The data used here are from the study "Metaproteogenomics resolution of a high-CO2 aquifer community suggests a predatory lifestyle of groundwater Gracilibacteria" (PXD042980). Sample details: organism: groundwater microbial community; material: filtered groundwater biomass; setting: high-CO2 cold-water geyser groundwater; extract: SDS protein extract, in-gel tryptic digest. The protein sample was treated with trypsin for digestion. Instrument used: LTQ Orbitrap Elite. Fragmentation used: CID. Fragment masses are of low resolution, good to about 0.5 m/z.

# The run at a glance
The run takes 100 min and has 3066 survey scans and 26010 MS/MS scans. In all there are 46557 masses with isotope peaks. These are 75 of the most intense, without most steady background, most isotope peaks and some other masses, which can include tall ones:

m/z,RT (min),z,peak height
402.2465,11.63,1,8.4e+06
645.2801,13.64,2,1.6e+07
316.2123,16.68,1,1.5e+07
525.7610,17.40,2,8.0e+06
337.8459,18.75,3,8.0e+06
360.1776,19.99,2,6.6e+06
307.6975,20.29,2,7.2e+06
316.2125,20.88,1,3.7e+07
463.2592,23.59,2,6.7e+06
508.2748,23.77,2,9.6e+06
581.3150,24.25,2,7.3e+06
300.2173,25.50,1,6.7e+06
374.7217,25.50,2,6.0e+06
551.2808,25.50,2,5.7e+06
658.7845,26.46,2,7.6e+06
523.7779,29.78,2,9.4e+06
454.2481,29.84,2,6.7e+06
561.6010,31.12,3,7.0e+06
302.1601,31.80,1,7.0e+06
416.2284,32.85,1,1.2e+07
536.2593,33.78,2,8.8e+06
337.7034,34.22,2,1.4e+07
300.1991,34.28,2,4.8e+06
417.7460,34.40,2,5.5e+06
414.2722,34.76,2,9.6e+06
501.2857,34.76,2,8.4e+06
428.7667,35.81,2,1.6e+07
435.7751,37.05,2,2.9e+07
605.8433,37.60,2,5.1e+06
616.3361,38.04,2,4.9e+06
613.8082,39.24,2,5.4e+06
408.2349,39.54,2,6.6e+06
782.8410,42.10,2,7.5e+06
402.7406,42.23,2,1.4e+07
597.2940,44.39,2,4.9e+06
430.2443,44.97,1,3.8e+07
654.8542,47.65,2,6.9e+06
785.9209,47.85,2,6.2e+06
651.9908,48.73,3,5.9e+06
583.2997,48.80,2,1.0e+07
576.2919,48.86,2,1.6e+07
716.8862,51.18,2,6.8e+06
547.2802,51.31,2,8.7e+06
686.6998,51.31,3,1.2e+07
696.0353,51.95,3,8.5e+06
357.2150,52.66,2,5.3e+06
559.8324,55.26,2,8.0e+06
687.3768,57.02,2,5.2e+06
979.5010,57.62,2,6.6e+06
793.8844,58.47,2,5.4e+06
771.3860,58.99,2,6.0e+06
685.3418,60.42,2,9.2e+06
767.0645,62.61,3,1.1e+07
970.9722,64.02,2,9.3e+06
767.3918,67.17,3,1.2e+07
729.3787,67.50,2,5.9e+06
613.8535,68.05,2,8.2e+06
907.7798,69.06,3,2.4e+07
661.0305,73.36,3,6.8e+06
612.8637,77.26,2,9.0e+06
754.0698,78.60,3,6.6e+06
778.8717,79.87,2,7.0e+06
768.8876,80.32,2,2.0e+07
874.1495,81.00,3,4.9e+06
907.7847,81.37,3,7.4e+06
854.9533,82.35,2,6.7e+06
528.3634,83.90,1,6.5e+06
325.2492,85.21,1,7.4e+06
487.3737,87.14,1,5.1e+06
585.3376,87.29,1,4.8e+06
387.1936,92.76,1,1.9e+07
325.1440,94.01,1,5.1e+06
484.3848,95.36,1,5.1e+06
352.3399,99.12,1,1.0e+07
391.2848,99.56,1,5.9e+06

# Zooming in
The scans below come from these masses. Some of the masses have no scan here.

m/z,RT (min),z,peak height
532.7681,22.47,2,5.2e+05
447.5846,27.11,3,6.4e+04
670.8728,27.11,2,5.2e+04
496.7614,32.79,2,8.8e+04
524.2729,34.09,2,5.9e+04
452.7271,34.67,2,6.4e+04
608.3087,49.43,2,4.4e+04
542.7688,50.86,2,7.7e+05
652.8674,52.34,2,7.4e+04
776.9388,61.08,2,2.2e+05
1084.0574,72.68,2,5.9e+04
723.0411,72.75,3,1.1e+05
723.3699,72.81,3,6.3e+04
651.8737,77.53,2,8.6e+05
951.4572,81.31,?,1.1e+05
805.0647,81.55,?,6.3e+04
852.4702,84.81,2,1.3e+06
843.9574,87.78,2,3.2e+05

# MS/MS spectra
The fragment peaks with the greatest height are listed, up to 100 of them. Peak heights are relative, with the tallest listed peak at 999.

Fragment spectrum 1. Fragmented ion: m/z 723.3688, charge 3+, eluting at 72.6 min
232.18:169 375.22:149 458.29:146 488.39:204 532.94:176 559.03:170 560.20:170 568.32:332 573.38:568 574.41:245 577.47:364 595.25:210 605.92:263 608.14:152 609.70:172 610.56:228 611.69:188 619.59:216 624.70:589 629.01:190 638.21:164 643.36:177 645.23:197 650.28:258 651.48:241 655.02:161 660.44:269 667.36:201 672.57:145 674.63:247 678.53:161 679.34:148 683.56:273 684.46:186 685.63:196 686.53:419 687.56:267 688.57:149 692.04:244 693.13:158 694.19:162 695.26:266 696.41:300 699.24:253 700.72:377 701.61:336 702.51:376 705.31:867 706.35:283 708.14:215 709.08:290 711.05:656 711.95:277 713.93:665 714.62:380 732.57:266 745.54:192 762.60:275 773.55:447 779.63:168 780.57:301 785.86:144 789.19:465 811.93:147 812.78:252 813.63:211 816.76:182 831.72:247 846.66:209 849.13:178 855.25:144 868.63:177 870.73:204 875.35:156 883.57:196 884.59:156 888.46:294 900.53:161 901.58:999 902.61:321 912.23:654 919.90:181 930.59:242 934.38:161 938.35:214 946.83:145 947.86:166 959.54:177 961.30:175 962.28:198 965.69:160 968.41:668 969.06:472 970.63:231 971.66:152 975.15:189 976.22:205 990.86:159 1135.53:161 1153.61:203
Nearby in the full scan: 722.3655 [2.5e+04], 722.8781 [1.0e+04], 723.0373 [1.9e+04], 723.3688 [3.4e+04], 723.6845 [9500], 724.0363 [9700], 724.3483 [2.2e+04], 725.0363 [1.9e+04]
Putative peptide: INM(ox)IYEGTNTIQSLDLLGR picked at isotope +1 80%; alternatively INM(ox)IYEGTN(deam)TIQSLDLLGR 5%
Annotation (top candidate): 901.58: y8, 968.41: b17^2, 912.23: b16^2, 573.38: y5, 789.19: b14-18^2, 773.55: y7, 686.53: y6, 577.47: b10^2, 568.32: b10-18^2, 902.61: y8 M+1, 780.57: b6, 574.41: y5 M+1, 970.63: y17^2, 488.39: b4, 1153.61: b10, 883.57: y8-18, 232.18: y2, 375.22: b3, 458.29: y4

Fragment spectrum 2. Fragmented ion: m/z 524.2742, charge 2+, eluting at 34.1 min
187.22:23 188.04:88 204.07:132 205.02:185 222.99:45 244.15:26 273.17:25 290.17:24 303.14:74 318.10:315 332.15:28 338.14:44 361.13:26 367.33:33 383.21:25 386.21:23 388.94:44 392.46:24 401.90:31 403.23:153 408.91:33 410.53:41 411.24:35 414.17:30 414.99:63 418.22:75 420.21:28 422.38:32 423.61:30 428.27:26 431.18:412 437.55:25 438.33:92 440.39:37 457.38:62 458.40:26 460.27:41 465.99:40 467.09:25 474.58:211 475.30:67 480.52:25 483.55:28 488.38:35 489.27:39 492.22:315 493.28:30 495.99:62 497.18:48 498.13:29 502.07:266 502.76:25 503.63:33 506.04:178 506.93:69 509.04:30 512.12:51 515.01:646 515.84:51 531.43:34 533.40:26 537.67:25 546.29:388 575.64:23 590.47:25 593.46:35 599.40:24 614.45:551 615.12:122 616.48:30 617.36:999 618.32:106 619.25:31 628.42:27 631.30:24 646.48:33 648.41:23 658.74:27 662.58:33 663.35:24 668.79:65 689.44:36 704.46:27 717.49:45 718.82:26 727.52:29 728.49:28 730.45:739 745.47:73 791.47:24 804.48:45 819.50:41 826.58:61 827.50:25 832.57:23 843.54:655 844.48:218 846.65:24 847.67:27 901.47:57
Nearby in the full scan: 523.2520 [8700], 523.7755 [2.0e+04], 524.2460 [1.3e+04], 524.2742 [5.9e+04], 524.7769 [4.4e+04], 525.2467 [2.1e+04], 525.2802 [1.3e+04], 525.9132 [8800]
Putative peptide: GM(ox)LLADQVGK 90%
Annotation: 617.36: y6, 730.45: y7, 843.54: y8, 515.01: p-18^2, 431.18: y4 or b4, 546.29: y5, 318.10: b3, 502.07: b5, 205.02: b2, 403.23: a4, 204.07: y2, 618.32: y6 M+1, 188.04: b2-17, 303.14: y3, 745.47: b7, 901.47: b9, 290.17: a3

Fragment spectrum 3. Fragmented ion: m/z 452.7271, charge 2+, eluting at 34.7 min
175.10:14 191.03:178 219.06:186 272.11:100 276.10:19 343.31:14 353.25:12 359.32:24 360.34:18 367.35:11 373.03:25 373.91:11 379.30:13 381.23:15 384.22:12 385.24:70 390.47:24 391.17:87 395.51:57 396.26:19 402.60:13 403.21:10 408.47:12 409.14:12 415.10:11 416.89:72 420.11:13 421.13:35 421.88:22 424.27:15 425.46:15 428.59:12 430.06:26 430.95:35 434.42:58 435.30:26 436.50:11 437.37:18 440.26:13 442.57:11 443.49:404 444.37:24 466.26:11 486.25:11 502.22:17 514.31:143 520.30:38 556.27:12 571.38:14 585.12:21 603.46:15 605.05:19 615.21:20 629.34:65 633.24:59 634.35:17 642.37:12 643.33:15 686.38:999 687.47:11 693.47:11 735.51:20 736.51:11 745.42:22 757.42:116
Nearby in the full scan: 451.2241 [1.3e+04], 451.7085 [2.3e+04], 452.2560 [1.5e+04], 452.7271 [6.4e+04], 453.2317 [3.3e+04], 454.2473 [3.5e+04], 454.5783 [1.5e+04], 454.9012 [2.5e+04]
Putative peptide: FAGDELPR 90%
Annotation: 686.38: y6, 443.49: p-18^2, 219.06: b2, 191.03: a2, 514.31: y4, 757.42: y7, 272.11: y2, 391.17: b4, 385.24: y3, 629.34: y5, 633.24: b6, 520.30: b5, 615.21: b6-18, 634.35: b6 M+1, 687.47: y6 M+1

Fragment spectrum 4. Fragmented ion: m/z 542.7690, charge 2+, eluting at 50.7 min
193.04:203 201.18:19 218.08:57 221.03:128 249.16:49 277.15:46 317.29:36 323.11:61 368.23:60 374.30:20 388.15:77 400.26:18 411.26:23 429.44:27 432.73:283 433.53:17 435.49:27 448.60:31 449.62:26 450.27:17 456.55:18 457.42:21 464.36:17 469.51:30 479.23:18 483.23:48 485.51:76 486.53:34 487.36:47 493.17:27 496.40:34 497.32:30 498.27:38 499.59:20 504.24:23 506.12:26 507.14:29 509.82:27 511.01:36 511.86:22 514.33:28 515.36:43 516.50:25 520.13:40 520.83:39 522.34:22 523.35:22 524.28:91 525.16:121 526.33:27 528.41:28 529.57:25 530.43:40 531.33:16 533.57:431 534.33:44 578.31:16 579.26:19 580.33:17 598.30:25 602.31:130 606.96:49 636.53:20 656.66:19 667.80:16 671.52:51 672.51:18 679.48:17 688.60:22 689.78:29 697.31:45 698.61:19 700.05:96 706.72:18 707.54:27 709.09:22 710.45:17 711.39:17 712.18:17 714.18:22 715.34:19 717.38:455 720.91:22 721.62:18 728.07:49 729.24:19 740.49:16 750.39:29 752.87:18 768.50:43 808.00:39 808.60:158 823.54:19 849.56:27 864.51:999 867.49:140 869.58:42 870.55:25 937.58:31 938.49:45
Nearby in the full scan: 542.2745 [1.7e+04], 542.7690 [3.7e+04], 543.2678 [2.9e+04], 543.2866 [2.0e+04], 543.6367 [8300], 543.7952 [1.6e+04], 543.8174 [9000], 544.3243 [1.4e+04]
Putative peptide: GYFDDVAVAK 99%
Annotation: 864.51: y8, 717.38: y7, 533.57: p-18^2, 432.73: y8^2, 193.04: a2, 867.49: b8, 602.31: y6, 221.03: b2, 368.23: b3, 218.08: y2, 483.23: b4, 487.36: y5, 697.31: b6, 938.49: b9, 317.29: y3, 750.39: b7-18, 598.30: b5

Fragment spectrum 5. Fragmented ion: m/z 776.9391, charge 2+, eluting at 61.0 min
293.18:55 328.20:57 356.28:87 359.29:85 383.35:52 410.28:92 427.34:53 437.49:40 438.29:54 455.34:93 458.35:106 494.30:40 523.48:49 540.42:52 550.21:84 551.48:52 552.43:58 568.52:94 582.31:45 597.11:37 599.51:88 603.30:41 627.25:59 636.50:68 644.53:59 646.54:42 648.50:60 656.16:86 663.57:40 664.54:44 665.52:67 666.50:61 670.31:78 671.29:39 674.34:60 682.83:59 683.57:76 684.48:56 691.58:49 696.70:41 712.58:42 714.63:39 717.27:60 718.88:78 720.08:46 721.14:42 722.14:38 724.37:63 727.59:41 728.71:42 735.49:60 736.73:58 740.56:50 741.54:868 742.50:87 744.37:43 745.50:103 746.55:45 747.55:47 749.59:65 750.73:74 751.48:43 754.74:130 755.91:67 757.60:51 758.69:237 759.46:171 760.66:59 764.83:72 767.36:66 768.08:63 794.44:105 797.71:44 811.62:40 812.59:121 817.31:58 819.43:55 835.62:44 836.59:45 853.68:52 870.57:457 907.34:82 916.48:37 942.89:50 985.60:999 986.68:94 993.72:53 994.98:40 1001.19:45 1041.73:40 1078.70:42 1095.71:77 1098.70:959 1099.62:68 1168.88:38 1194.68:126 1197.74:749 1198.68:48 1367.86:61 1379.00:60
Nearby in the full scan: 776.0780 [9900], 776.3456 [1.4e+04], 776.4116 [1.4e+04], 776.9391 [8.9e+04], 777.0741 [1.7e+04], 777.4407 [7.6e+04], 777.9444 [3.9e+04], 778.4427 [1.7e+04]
Putative peptide: GQGIVLN(deam)EPSVVAIR 99%
Annotation: 985.60: y9, 1098.70: y10, 741.54: y7, 1197.74: y11, 870.57: y8, 1194.68: b12, 812.59: b8, 458.35: y4, 794.44: b8-18, 986.68: y9 M+1, 568.52: b6, 455.34: b5, 599.51: y11^2, 356.28: b4, 742.50: y7 M+1, 656.16: y12^2, 359.29: y3, 550.21: y10^2 or b6-18, 1095.71: b11, 683.57: b7, 1099.62: y10 M+1, 665.52: b7-18, 1367.86: y13, 644.53: y6, 328.20: a4, 438.29: b5-17, 427.34: a5, 551.48: b6-17, 1198.68: y11 M+1, 1078.70: b11-17

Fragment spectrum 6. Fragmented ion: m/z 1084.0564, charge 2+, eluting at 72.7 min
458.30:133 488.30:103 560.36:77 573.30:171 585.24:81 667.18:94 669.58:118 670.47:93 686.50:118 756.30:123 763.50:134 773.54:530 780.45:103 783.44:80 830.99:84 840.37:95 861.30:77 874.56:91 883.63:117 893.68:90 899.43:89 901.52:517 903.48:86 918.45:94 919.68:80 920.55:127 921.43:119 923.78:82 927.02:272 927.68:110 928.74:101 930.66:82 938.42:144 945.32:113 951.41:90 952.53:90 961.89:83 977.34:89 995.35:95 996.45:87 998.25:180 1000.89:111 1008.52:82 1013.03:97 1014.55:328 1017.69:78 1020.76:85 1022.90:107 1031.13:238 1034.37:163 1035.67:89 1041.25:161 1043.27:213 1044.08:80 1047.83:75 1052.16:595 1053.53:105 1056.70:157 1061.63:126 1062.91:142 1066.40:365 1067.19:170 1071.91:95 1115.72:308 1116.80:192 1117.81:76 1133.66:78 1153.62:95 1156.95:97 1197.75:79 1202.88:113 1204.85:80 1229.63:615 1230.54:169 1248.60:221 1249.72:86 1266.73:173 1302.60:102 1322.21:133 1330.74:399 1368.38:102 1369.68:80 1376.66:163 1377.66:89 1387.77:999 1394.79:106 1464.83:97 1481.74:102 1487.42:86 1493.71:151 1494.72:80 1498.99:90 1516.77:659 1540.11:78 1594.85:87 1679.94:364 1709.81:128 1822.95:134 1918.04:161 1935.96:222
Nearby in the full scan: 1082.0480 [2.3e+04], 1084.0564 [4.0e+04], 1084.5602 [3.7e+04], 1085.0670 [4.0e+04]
Putative peptide: INM(ox)IYEGTNTIQSLDLLGR 99%
Annotation: 1387.77: y13, 1516.77: y14, 1229.63: y11, 773.54: y7, 901.52: y8, 1330.74: y12, 1679.94: y15, 1014.55: y9, 1115.72: y10, 1935.96: b17, 1248.60: b11-18, 1116.80: y10 M+1, 1266.73: b11, 573.30: y5, 1230.54: y11 M+1, 1034.37: b9-18, 1376.66: b12-18, 1918.04: b17-18, 938.42: b8, 1822.95: b16, 458.30: y4, 1709.81: b15, 920.55: b8-18, 686.50: y6, 1394.79: b12, 780.45: b6, 488.30: b4, 1481.74: b13, 1153.62: b10, 1594.85: b14, 1249.72: b11-18 M+1

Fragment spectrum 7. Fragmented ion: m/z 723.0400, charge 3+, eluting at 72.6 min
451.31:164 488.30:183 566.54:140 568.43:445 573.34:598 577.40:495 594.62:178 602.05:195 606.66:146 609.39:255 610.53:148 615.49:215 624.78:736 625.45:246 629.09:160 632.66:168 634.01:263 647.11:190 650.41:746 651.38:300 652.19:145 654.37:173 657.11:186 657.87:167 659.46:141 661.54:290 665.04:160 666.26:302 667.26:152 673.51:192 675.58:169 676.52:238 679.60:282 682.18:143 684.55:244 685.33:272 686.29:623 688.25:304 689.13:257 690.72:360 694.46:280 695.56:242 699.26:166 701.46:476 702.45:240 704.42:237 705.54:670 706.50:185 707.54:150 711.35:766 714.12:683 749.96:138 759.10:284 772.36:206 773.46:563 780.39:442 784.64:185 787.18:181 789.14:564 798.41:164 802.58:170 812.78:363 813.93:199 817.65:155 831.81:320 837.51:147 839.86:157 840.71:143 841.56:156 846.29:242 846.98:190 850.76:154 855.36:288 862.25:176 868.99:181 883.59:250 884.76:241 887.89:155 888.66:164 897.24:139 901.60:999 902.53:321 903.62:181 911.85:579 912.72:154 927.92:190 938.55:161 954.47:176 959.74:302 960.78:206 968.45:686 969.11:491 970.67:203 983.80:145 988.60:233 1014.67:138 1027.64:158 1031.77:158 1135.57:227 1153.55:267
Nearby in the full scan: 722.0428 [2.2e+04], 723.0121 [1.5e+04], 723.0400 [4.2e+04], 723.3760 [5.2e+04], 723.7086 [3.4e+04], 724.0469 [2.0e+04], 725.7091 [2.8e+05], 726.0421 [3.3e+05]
Same neutral mass as scan 6, at another charge and at about the same time. Shared peaks include that scan's b4, b6, b10, y5, y6, y7, y8 and y9.
Putative peptide: INM(ox)IYEGTNTIQSLDLLGR 99%
Annotation: 901.60: y8, 624.78: b11-18^2, 968.45: b17^2, 686.29: y6, 573.34: y5, 911.85: b16^2, 789.14: b14-18^2, 773.46: y7, 577.40: b10^2, 568.43: b10-18^2, 780.39: b6, 902.53: y8 M+1, 666.26: y12^2, 959.74: b17-18^2, 759.10: y14^2, 694.46: y13^2, 1153.55: b10, 634.01: b11^2, 615.49: y11^2, 970.67: y17^2, 488.30: b4, 1027.64: y18^2, 897.24: y16^2, 1014.67: y9

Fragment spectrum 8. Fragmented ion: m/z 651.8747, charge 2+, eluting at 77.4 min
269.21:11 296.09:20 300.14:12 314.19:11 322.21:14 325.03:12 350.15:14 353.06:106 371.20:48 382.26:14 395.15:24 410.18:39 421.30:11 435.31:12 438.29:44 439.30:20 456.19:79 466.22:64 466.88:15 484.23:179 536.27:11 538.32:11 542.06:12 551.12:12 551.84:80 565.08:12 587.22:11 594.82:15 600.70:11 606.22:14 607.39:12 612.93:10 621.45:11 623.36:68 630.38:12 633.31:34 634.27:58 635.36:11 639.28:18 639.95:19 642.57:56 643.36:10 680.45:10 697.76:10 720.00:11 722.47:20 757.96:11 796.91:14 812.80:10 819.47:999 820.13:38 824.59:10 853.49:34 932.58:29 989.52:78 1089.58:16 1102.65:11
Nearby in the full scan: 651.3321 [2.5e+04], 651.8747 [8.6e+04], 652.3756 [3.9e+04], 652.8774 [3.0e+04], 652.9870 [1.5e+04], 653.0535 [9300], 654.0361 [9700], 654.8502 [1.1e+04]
Putative peptide: EALGLPVSTLFR 99%
Annotation: 819.47: y7, 484.23: b5, 353.06: b4-18 or y6-18^2, 551.84: y10^2, 456.19: a5, 989.52: y9, 623.36: y5, 466.22: b5-18, 371.20: b4, 410.18: y7^2, 932.58: y8, 722.47: y6, 296.09: b3-18

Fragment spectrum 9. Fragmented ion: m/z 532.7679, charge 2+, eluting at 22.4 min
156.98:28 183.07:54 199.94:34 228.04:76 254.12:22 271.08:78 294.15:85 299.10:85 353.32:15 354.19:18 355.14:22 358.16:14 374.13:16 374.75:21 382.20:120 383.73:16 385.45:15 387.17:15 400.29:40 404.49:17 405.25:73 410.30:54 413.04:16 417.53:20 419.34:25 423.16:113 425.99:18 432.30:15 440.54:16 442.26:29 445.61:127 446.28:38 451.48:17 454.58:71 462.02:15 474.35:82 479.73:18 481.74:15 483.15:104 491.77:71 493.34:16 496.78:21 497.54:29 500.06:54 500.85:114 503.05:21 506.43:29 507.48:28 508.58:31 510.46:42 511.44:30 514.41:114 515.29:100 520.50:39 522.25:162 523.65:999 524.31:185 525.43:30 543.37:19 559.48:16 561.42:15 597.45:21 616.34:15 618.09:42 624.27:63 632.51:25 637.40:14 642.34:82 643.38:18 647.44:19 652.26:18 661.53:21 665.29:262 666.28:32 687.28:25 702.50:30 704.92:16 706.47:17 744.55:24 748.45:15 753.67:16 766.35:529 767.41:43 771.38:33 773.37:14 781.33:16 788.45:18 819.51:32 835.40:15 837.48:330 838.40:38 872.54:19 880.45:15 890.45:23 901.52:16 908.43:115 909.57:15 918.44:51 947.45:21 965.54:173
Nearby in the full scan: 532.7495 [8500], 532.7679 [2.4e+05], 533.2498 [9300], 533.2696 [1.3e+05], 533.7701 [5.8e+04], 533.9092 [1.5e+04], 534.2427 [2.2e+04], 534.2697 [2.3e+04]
Putative peptide: VGAATEIEM(ox)K 99%
Annotation: 523.65: p-18^2, 766.35: y6, 837.48: y7, 665.29: y5, 965.54: y9, 382.20: b5-18, 908.43: y8, 423.16: y3, 483.15: y9^2, 299.10: b4, 294.15: y2, 474.35: y9-18^2, 642.34: b7, 271.08: a4, 228.04: b3, 405.25: y3-18, 624.27: b7-18, 918.44: b9, 767.41: y6 M+1, 400.29: b5, 838.40: y7 M+1, 771.38: b8, 666.28: y5 M+1, 947.45: y9-18, 643.38: b7 M+1, 909.57: y8 M+1

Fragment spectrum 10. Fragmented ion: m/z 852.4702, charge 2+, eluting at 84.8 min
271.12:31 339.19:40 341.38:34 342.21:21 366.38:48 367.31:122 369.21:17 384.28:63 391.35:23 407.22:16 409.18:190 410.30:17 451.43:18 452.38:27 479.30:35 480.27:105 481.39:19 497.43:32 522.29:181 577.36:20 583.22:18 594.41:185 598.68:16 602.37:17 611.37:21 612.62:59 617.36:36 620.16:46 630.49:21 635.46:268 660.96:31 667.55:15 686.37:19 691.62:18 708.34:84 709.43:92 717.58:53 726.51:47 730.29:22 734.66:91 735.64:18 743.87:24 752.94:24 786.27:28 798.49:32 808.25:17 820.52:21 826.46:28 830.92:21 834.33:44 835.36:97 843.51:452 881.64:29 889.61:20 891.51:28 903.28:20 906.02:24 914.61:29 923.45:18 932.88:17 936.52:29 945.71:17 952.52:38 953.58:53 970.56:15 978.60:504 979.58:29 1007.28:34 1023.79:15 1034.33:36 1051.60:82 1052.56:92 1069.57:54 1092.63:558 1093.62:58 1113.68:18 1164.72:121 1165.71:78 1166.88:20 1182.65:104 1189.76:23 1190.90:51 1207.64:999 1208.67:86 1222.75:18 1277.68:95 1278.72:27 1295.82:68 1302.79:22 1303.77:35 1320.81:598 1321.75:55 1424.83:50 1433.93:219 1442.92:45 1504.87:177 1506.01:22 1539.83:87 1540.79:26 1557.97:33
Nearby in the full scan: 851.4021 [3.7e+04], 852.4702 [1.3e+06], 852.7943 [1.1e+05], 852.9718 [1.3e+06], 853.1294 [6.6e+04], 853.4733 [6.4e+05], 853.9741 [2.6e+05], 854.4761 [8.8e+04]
Putative peptide: QAALLDNPFVLLFDK 99%
Annotation: 1207.64: y10, 1320.81: y11, 1092.63: y9, 978.60: y8, 843.51: p-18^2, 635.46: y5, 1433.93: y12, 409.18: y3, 594.41: b6-18, 522.29: y4, 1504.87: y13, 367.31: b4-17, 1164.72: b11-18, 480.27: b5-17, 1182.65: b11, 1277.68: b12-18, 709.43: b7-17, 1052.56: b10-17, 734.66: y6, 1539.83: b14-18, 1208.67: y10 M+1, 708.34: b7-18 or y12-18^2, 1051.60: b10-18, 1295.82: b12, 384.28: b4, 1093.62: y9 M+1, 1321.75: y11 M+1, 1069.57: b10, 953.58: b9-17, 1424.83: b13-18, 366.38: b4-18, 726.51: b7, 1442.92: b13, 952.52: b9-18, 617.36: y5-18, 1303.77: y11-17, 479.30: b5-18, 497.43: b5, 660.96: y11^2, 271.12: b3, 881.64: y7, 979.58: y8 M+1, 752.94: y13^2, 1302.79: y11-18, 1506.01: y13 M+1, 481.39: b5-17 M+1, 735.64: y6 M+1, 410.30: y3 M+1, 970.56: b9

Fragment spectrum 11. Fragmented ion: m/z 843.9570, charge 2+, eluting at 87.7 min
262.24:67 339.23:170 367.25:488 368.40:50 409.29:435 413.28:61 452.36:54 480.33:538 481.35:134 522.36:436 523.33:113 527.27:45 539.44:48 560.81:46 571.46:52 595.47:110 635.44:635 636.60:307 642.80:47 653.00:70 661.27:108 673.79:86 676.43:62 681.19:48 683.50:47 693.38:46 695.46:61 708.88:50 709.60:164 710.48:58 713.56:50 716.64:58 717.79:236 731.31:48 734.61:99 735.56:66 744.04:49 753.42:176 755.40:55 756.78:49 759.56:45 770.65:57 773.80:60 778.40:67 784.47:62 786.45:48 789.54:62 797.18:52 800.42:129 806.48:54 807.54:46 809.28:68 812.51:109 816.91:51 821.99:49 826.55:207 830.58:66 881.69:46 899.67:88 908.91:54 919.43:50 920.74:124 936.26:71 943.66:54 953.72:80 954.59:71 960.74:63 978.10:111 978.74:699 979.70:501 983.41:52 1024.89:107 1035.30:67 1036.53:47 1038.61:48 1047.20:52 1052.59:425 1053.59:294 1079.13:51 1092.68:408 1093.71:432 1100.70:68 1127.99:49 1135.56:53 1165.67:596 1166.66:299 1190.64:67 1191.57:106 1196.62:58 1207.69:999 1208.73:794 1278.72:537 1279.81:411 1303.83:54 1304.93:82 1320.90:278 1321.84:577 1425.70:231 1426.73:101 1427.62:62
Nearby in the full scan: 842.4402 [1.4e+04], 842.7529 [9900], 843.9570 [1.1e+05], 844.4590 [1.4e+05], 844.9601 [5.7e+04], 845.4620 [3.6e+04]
Compared with scan 10, this peptide measures about 17.03 Da lighter. Shared peaks include that scan's y4, y5, y6, y7, y8, y9, y10 and y11. Moved by the same mass: scan 10's b4 to 367.25, b5 to 480.33, b10 to 1052.59, b11 to 1165.67, b12 to 1278.72.
Putative peptide: (pyro)-QAALLDNPFVLLFDK 99%
Annotation: 1207.69: y10, 1208.73: y10 M+1, 978.74: y8, 635.44: y5, 1165.67: b11, 480.33: b5, 1278.72: b12, 979.70: y8 M+1, 367.25: b4, 522.36: y4, 409.29: y3, 1052.59: b10, 1279.81: b12 M+1, 1092.68: y9, 636.60: y5 M+1, 1166.66: b11 M+1, 1053.59: b10 M+1, 1320.90: y11, 717.79: y12^2, 1425.70: b13, 339.23: a4, 481.35: b5 M+1, 523.33: y4 M+1, 595.47: b6 or y10-18^2, 1426.73: b13 M+1, 734.61: y6, 1190.64: y10-17, 262.24: y2, 452.36: a5, 806.48: b8, 1303.83: y11-17, 368.40: b4 M+1, 881.69: y7

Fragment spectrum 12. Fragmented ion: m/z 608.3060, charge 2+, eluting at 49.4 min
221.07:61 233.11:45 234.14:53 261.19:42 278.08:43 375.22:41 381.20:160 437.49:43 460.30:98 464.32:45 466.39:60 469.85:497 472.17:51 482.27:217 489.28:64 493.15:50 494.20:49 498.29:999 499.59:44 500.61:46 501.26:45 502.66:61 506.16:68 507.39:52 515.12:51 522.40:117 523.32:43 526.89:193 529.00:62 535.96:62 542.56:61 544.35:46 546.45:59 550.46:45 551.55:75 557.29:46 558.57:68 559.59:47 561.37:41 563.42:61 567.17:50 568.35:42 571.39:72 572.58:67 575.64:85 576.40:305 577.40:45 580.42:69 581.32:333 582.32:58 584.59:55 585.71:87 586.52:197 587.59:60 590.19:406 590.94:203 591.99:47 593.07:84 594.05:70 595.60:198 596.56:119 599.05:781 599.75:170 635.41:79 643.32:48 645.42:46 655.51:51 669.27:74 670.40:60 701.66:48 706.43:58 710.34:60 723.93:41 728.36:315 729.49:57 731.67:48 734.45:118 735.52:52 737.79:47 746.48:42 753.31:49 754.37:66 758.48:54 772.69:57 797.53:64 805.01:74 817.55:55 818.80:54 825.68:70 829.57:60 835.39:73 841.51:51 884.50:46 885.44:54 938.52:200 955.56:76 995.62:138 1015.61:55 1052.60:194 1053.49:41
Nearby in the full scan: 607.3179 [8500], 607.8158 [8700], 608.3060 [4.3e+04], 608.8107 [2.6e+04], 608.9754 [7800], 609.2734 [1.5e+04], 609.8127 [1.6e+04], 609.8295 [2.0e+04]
Putative peptide: YGGPIM(ox)VTFSK 99%
Annotation: 498.29: y9^2, 599.05: p-18^2, 469.85: y8^2, 581.32: y5, 728.36: y6, 482.27: y4, 938.52: y8, 1052.60: y10, 526.89: y10^2, 381.20: y3, 995.62: y9, 734.45: b7, 460.30: a5, 835.39: b8, 221.07: b2, 563.42: y5-18, 710.34: y6-18, 582.32: y5 M+1, 729.49: y6 M+1, 234.14: y2, 735.52: b7 M+1, 841.51: y7, 278.08: b3, 1053.49: y10 M+1, 375.22: b4

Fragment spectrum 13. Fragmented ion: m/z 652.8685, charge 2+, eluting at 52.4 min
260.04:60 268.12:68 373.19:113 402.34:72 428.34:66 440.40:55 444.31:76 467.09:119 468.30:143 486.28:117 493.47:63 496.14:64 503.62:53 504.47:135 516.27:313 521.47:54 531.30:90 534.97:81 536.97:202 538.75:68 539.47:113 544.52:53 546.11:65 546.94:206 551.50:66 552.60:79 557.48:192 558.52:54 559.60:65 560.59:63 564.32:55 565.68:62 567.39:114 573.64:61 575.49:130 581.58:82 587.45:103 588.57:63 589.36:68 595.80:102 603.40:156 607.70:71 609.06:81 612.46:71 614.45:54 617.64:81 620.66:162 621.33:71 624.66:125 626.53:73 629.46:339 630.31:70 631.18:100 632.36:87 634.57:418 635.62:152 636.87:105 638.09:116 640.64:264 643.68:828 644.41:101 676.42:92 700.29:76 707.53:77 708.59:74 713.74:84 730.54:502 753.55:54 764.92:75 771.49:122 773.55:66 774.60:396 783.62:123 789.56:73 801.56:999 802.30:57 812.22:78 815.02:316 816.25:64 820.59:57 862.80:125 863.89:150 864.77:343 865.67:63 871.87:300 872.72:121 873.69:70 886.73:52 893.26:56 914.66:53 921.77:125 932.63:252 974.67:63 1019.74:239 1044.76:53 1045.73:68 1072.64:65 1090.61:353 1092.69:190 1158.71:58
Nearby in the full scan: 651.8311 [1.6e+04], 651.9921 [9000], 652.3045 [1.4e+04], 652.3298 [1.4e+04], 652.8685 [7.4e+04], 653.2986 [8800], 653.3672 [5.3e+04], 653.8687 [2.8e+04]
Putative peptide: ITASMATINAALK 99%
Annotation: 801.56: y8, 643.68: p-18^2, 730.54: y7, 1090.61: y11, 629.46: y6, 516.27: y5, 932.63: y9, 1019.74: y10, 557.48: b6-18, 504.47: b5, 575.49: b6, 783.62: y8-18, 771.49: b8-18, 467.09: y9^2, 486.28: b5-18, 373.19: b4, 676.42: b7, 789.56: b8, 402.34: y4, 612.46: y6-17, 630.31: y6 M+1, 268.12: b3-18, 1045.73: b11, 1072.64: y11-18, 974.67: b10, 1158.71: b12, 558.52: b6-18 M+1, 914.66: y9-18

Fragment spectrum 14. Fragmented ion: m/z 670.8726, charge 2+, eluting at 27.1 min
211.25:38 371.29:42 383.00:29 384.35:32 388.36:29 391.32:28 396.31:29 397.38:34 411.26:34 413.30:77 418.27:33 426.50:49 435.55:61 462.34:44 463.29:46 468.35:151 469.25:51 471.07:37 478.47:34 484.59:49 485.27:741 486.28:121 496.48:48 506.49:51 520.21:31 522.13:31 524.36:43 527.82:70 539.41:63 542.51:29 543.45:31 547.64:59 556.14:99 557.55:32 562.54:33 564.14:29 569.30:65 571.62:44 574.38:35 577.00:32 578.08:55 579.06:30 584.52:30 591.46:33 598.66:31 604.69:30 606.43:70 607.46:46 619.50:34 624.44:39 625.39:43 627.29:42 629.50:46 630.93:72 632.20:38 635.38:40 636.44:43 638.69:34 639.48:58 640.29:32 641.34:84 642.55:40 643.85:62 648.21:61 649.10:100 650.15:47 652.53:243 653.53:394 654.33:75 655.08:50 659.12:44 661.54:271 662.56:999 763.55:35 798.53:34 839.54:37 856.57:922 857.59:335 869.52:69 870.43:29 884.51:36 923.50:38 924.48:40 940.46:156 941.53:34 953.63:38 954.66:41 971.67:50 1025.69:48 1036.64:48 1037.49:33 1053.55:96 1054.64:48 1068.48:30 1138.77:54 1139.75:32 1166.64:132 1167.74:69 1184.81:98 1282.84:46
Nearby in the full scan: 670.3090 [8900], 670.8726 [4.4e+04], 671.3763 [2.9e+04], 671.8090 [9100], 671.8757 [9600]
Putative peptide: RVNDANQAAILR 99%
Annotation: 856.57: y8, 485.27: b4, 857.59: y8 M+1, 661.54: p-18^2, 940.46: b9, 468.35: b4-17, 1166.64: b11, 486.28: b4 M+1, 556.14: b5, 1184.81: y11, 1053.55: b10, 869.52: b8, 1167.74: b11 M+1, 469.25: b4-17 M+1, 1054.64: b10 M+1, 923.50: b9-17, 839.54: y8-17, 798.53: b7, 941.53: b9 M+1, 870.43: b8 M+1

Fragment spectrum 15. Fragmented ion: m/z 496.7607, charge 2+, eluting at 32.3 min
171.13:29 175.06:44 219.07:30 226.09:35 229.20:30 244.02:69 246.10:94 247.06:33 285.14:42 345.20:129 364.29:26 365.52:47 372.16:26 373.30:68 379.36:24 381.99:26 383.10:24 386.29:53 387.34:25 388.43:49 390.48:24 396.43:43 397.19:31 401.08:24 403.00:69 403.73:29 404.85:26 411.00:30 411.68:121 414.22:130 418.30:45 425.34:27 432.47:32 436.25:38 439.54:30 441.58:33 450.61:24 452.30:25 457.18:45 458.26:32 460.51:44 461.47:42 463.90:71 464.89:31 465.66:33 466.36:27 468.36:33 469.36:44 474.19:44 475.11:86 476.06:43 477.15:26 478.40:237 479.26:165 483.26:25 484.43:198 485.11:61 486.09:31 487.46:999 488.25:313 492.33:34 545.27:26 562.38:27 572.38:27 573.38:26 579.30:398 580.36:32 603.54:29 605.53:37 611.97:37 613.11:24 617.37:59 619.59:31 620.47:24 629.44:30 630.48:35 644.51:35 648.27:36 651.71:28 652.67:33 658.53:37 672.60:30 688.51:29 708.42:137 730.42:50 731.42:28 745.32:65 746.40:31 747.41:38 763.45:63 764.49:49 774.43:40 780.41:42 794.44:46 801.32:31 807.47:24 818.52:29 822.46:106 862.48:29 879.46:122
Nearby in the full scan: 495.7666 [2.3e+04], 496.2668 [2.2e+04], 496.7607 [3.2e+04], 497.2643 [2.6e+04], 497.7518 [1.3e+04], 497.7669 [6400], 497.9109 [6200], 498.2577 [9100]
Putative peptide: LGNESFVAR 98%
Annotation: 487.46: p-18^2, 579.30: y5, 708.42: y6, 414.22: b4, 345.20: y3, 879.46: y8, 411.68: y7^2, 822.46: y7, 246.10: y2, 175.06: y1, 285.14: b3, 747.41: b7, 648.27: b6, 492.33: y4, 580.36: y5 M+1, 171.13: b2, 818.52: b8, 483.26: b5-18

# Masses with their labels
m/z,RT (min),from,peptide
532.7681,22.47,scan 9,VGAATEIEM(ox)K
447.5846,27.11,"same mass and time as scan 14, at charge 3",RVNDANQAAILR
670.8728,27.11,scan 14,RVNDANQAAILR
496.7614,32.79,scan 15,LGNESFVAR
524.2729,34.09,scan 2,GM(ox)LLADQVGK
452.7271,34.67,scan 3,FAGDELPR
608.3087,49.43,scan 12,YGGPIM(ox)VTFSK
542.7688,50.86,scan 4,GYFDDVAVAK
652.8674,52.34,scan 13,ITASMATINAALK
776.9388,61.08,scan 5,GQGIVLN(deam)EPSVVAIR
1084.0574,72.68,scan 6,INM(ox)IYEGTNTIQSLDLLGR
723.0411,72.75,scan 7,INM(ox)IYEGTNTIQSLDLLGR
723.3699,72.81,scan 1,INM(ox)IYEGTNTIQSLDLLGR picked at isotope +1 (modification uncertain)
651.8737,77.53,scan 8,EALGLPVSTLFR
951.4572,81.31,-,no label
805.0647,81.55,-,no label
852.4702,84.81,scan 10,QAALLDNPFVLLFDK
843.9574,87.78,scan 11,(pyro)-QAALLDNPFVLLFDK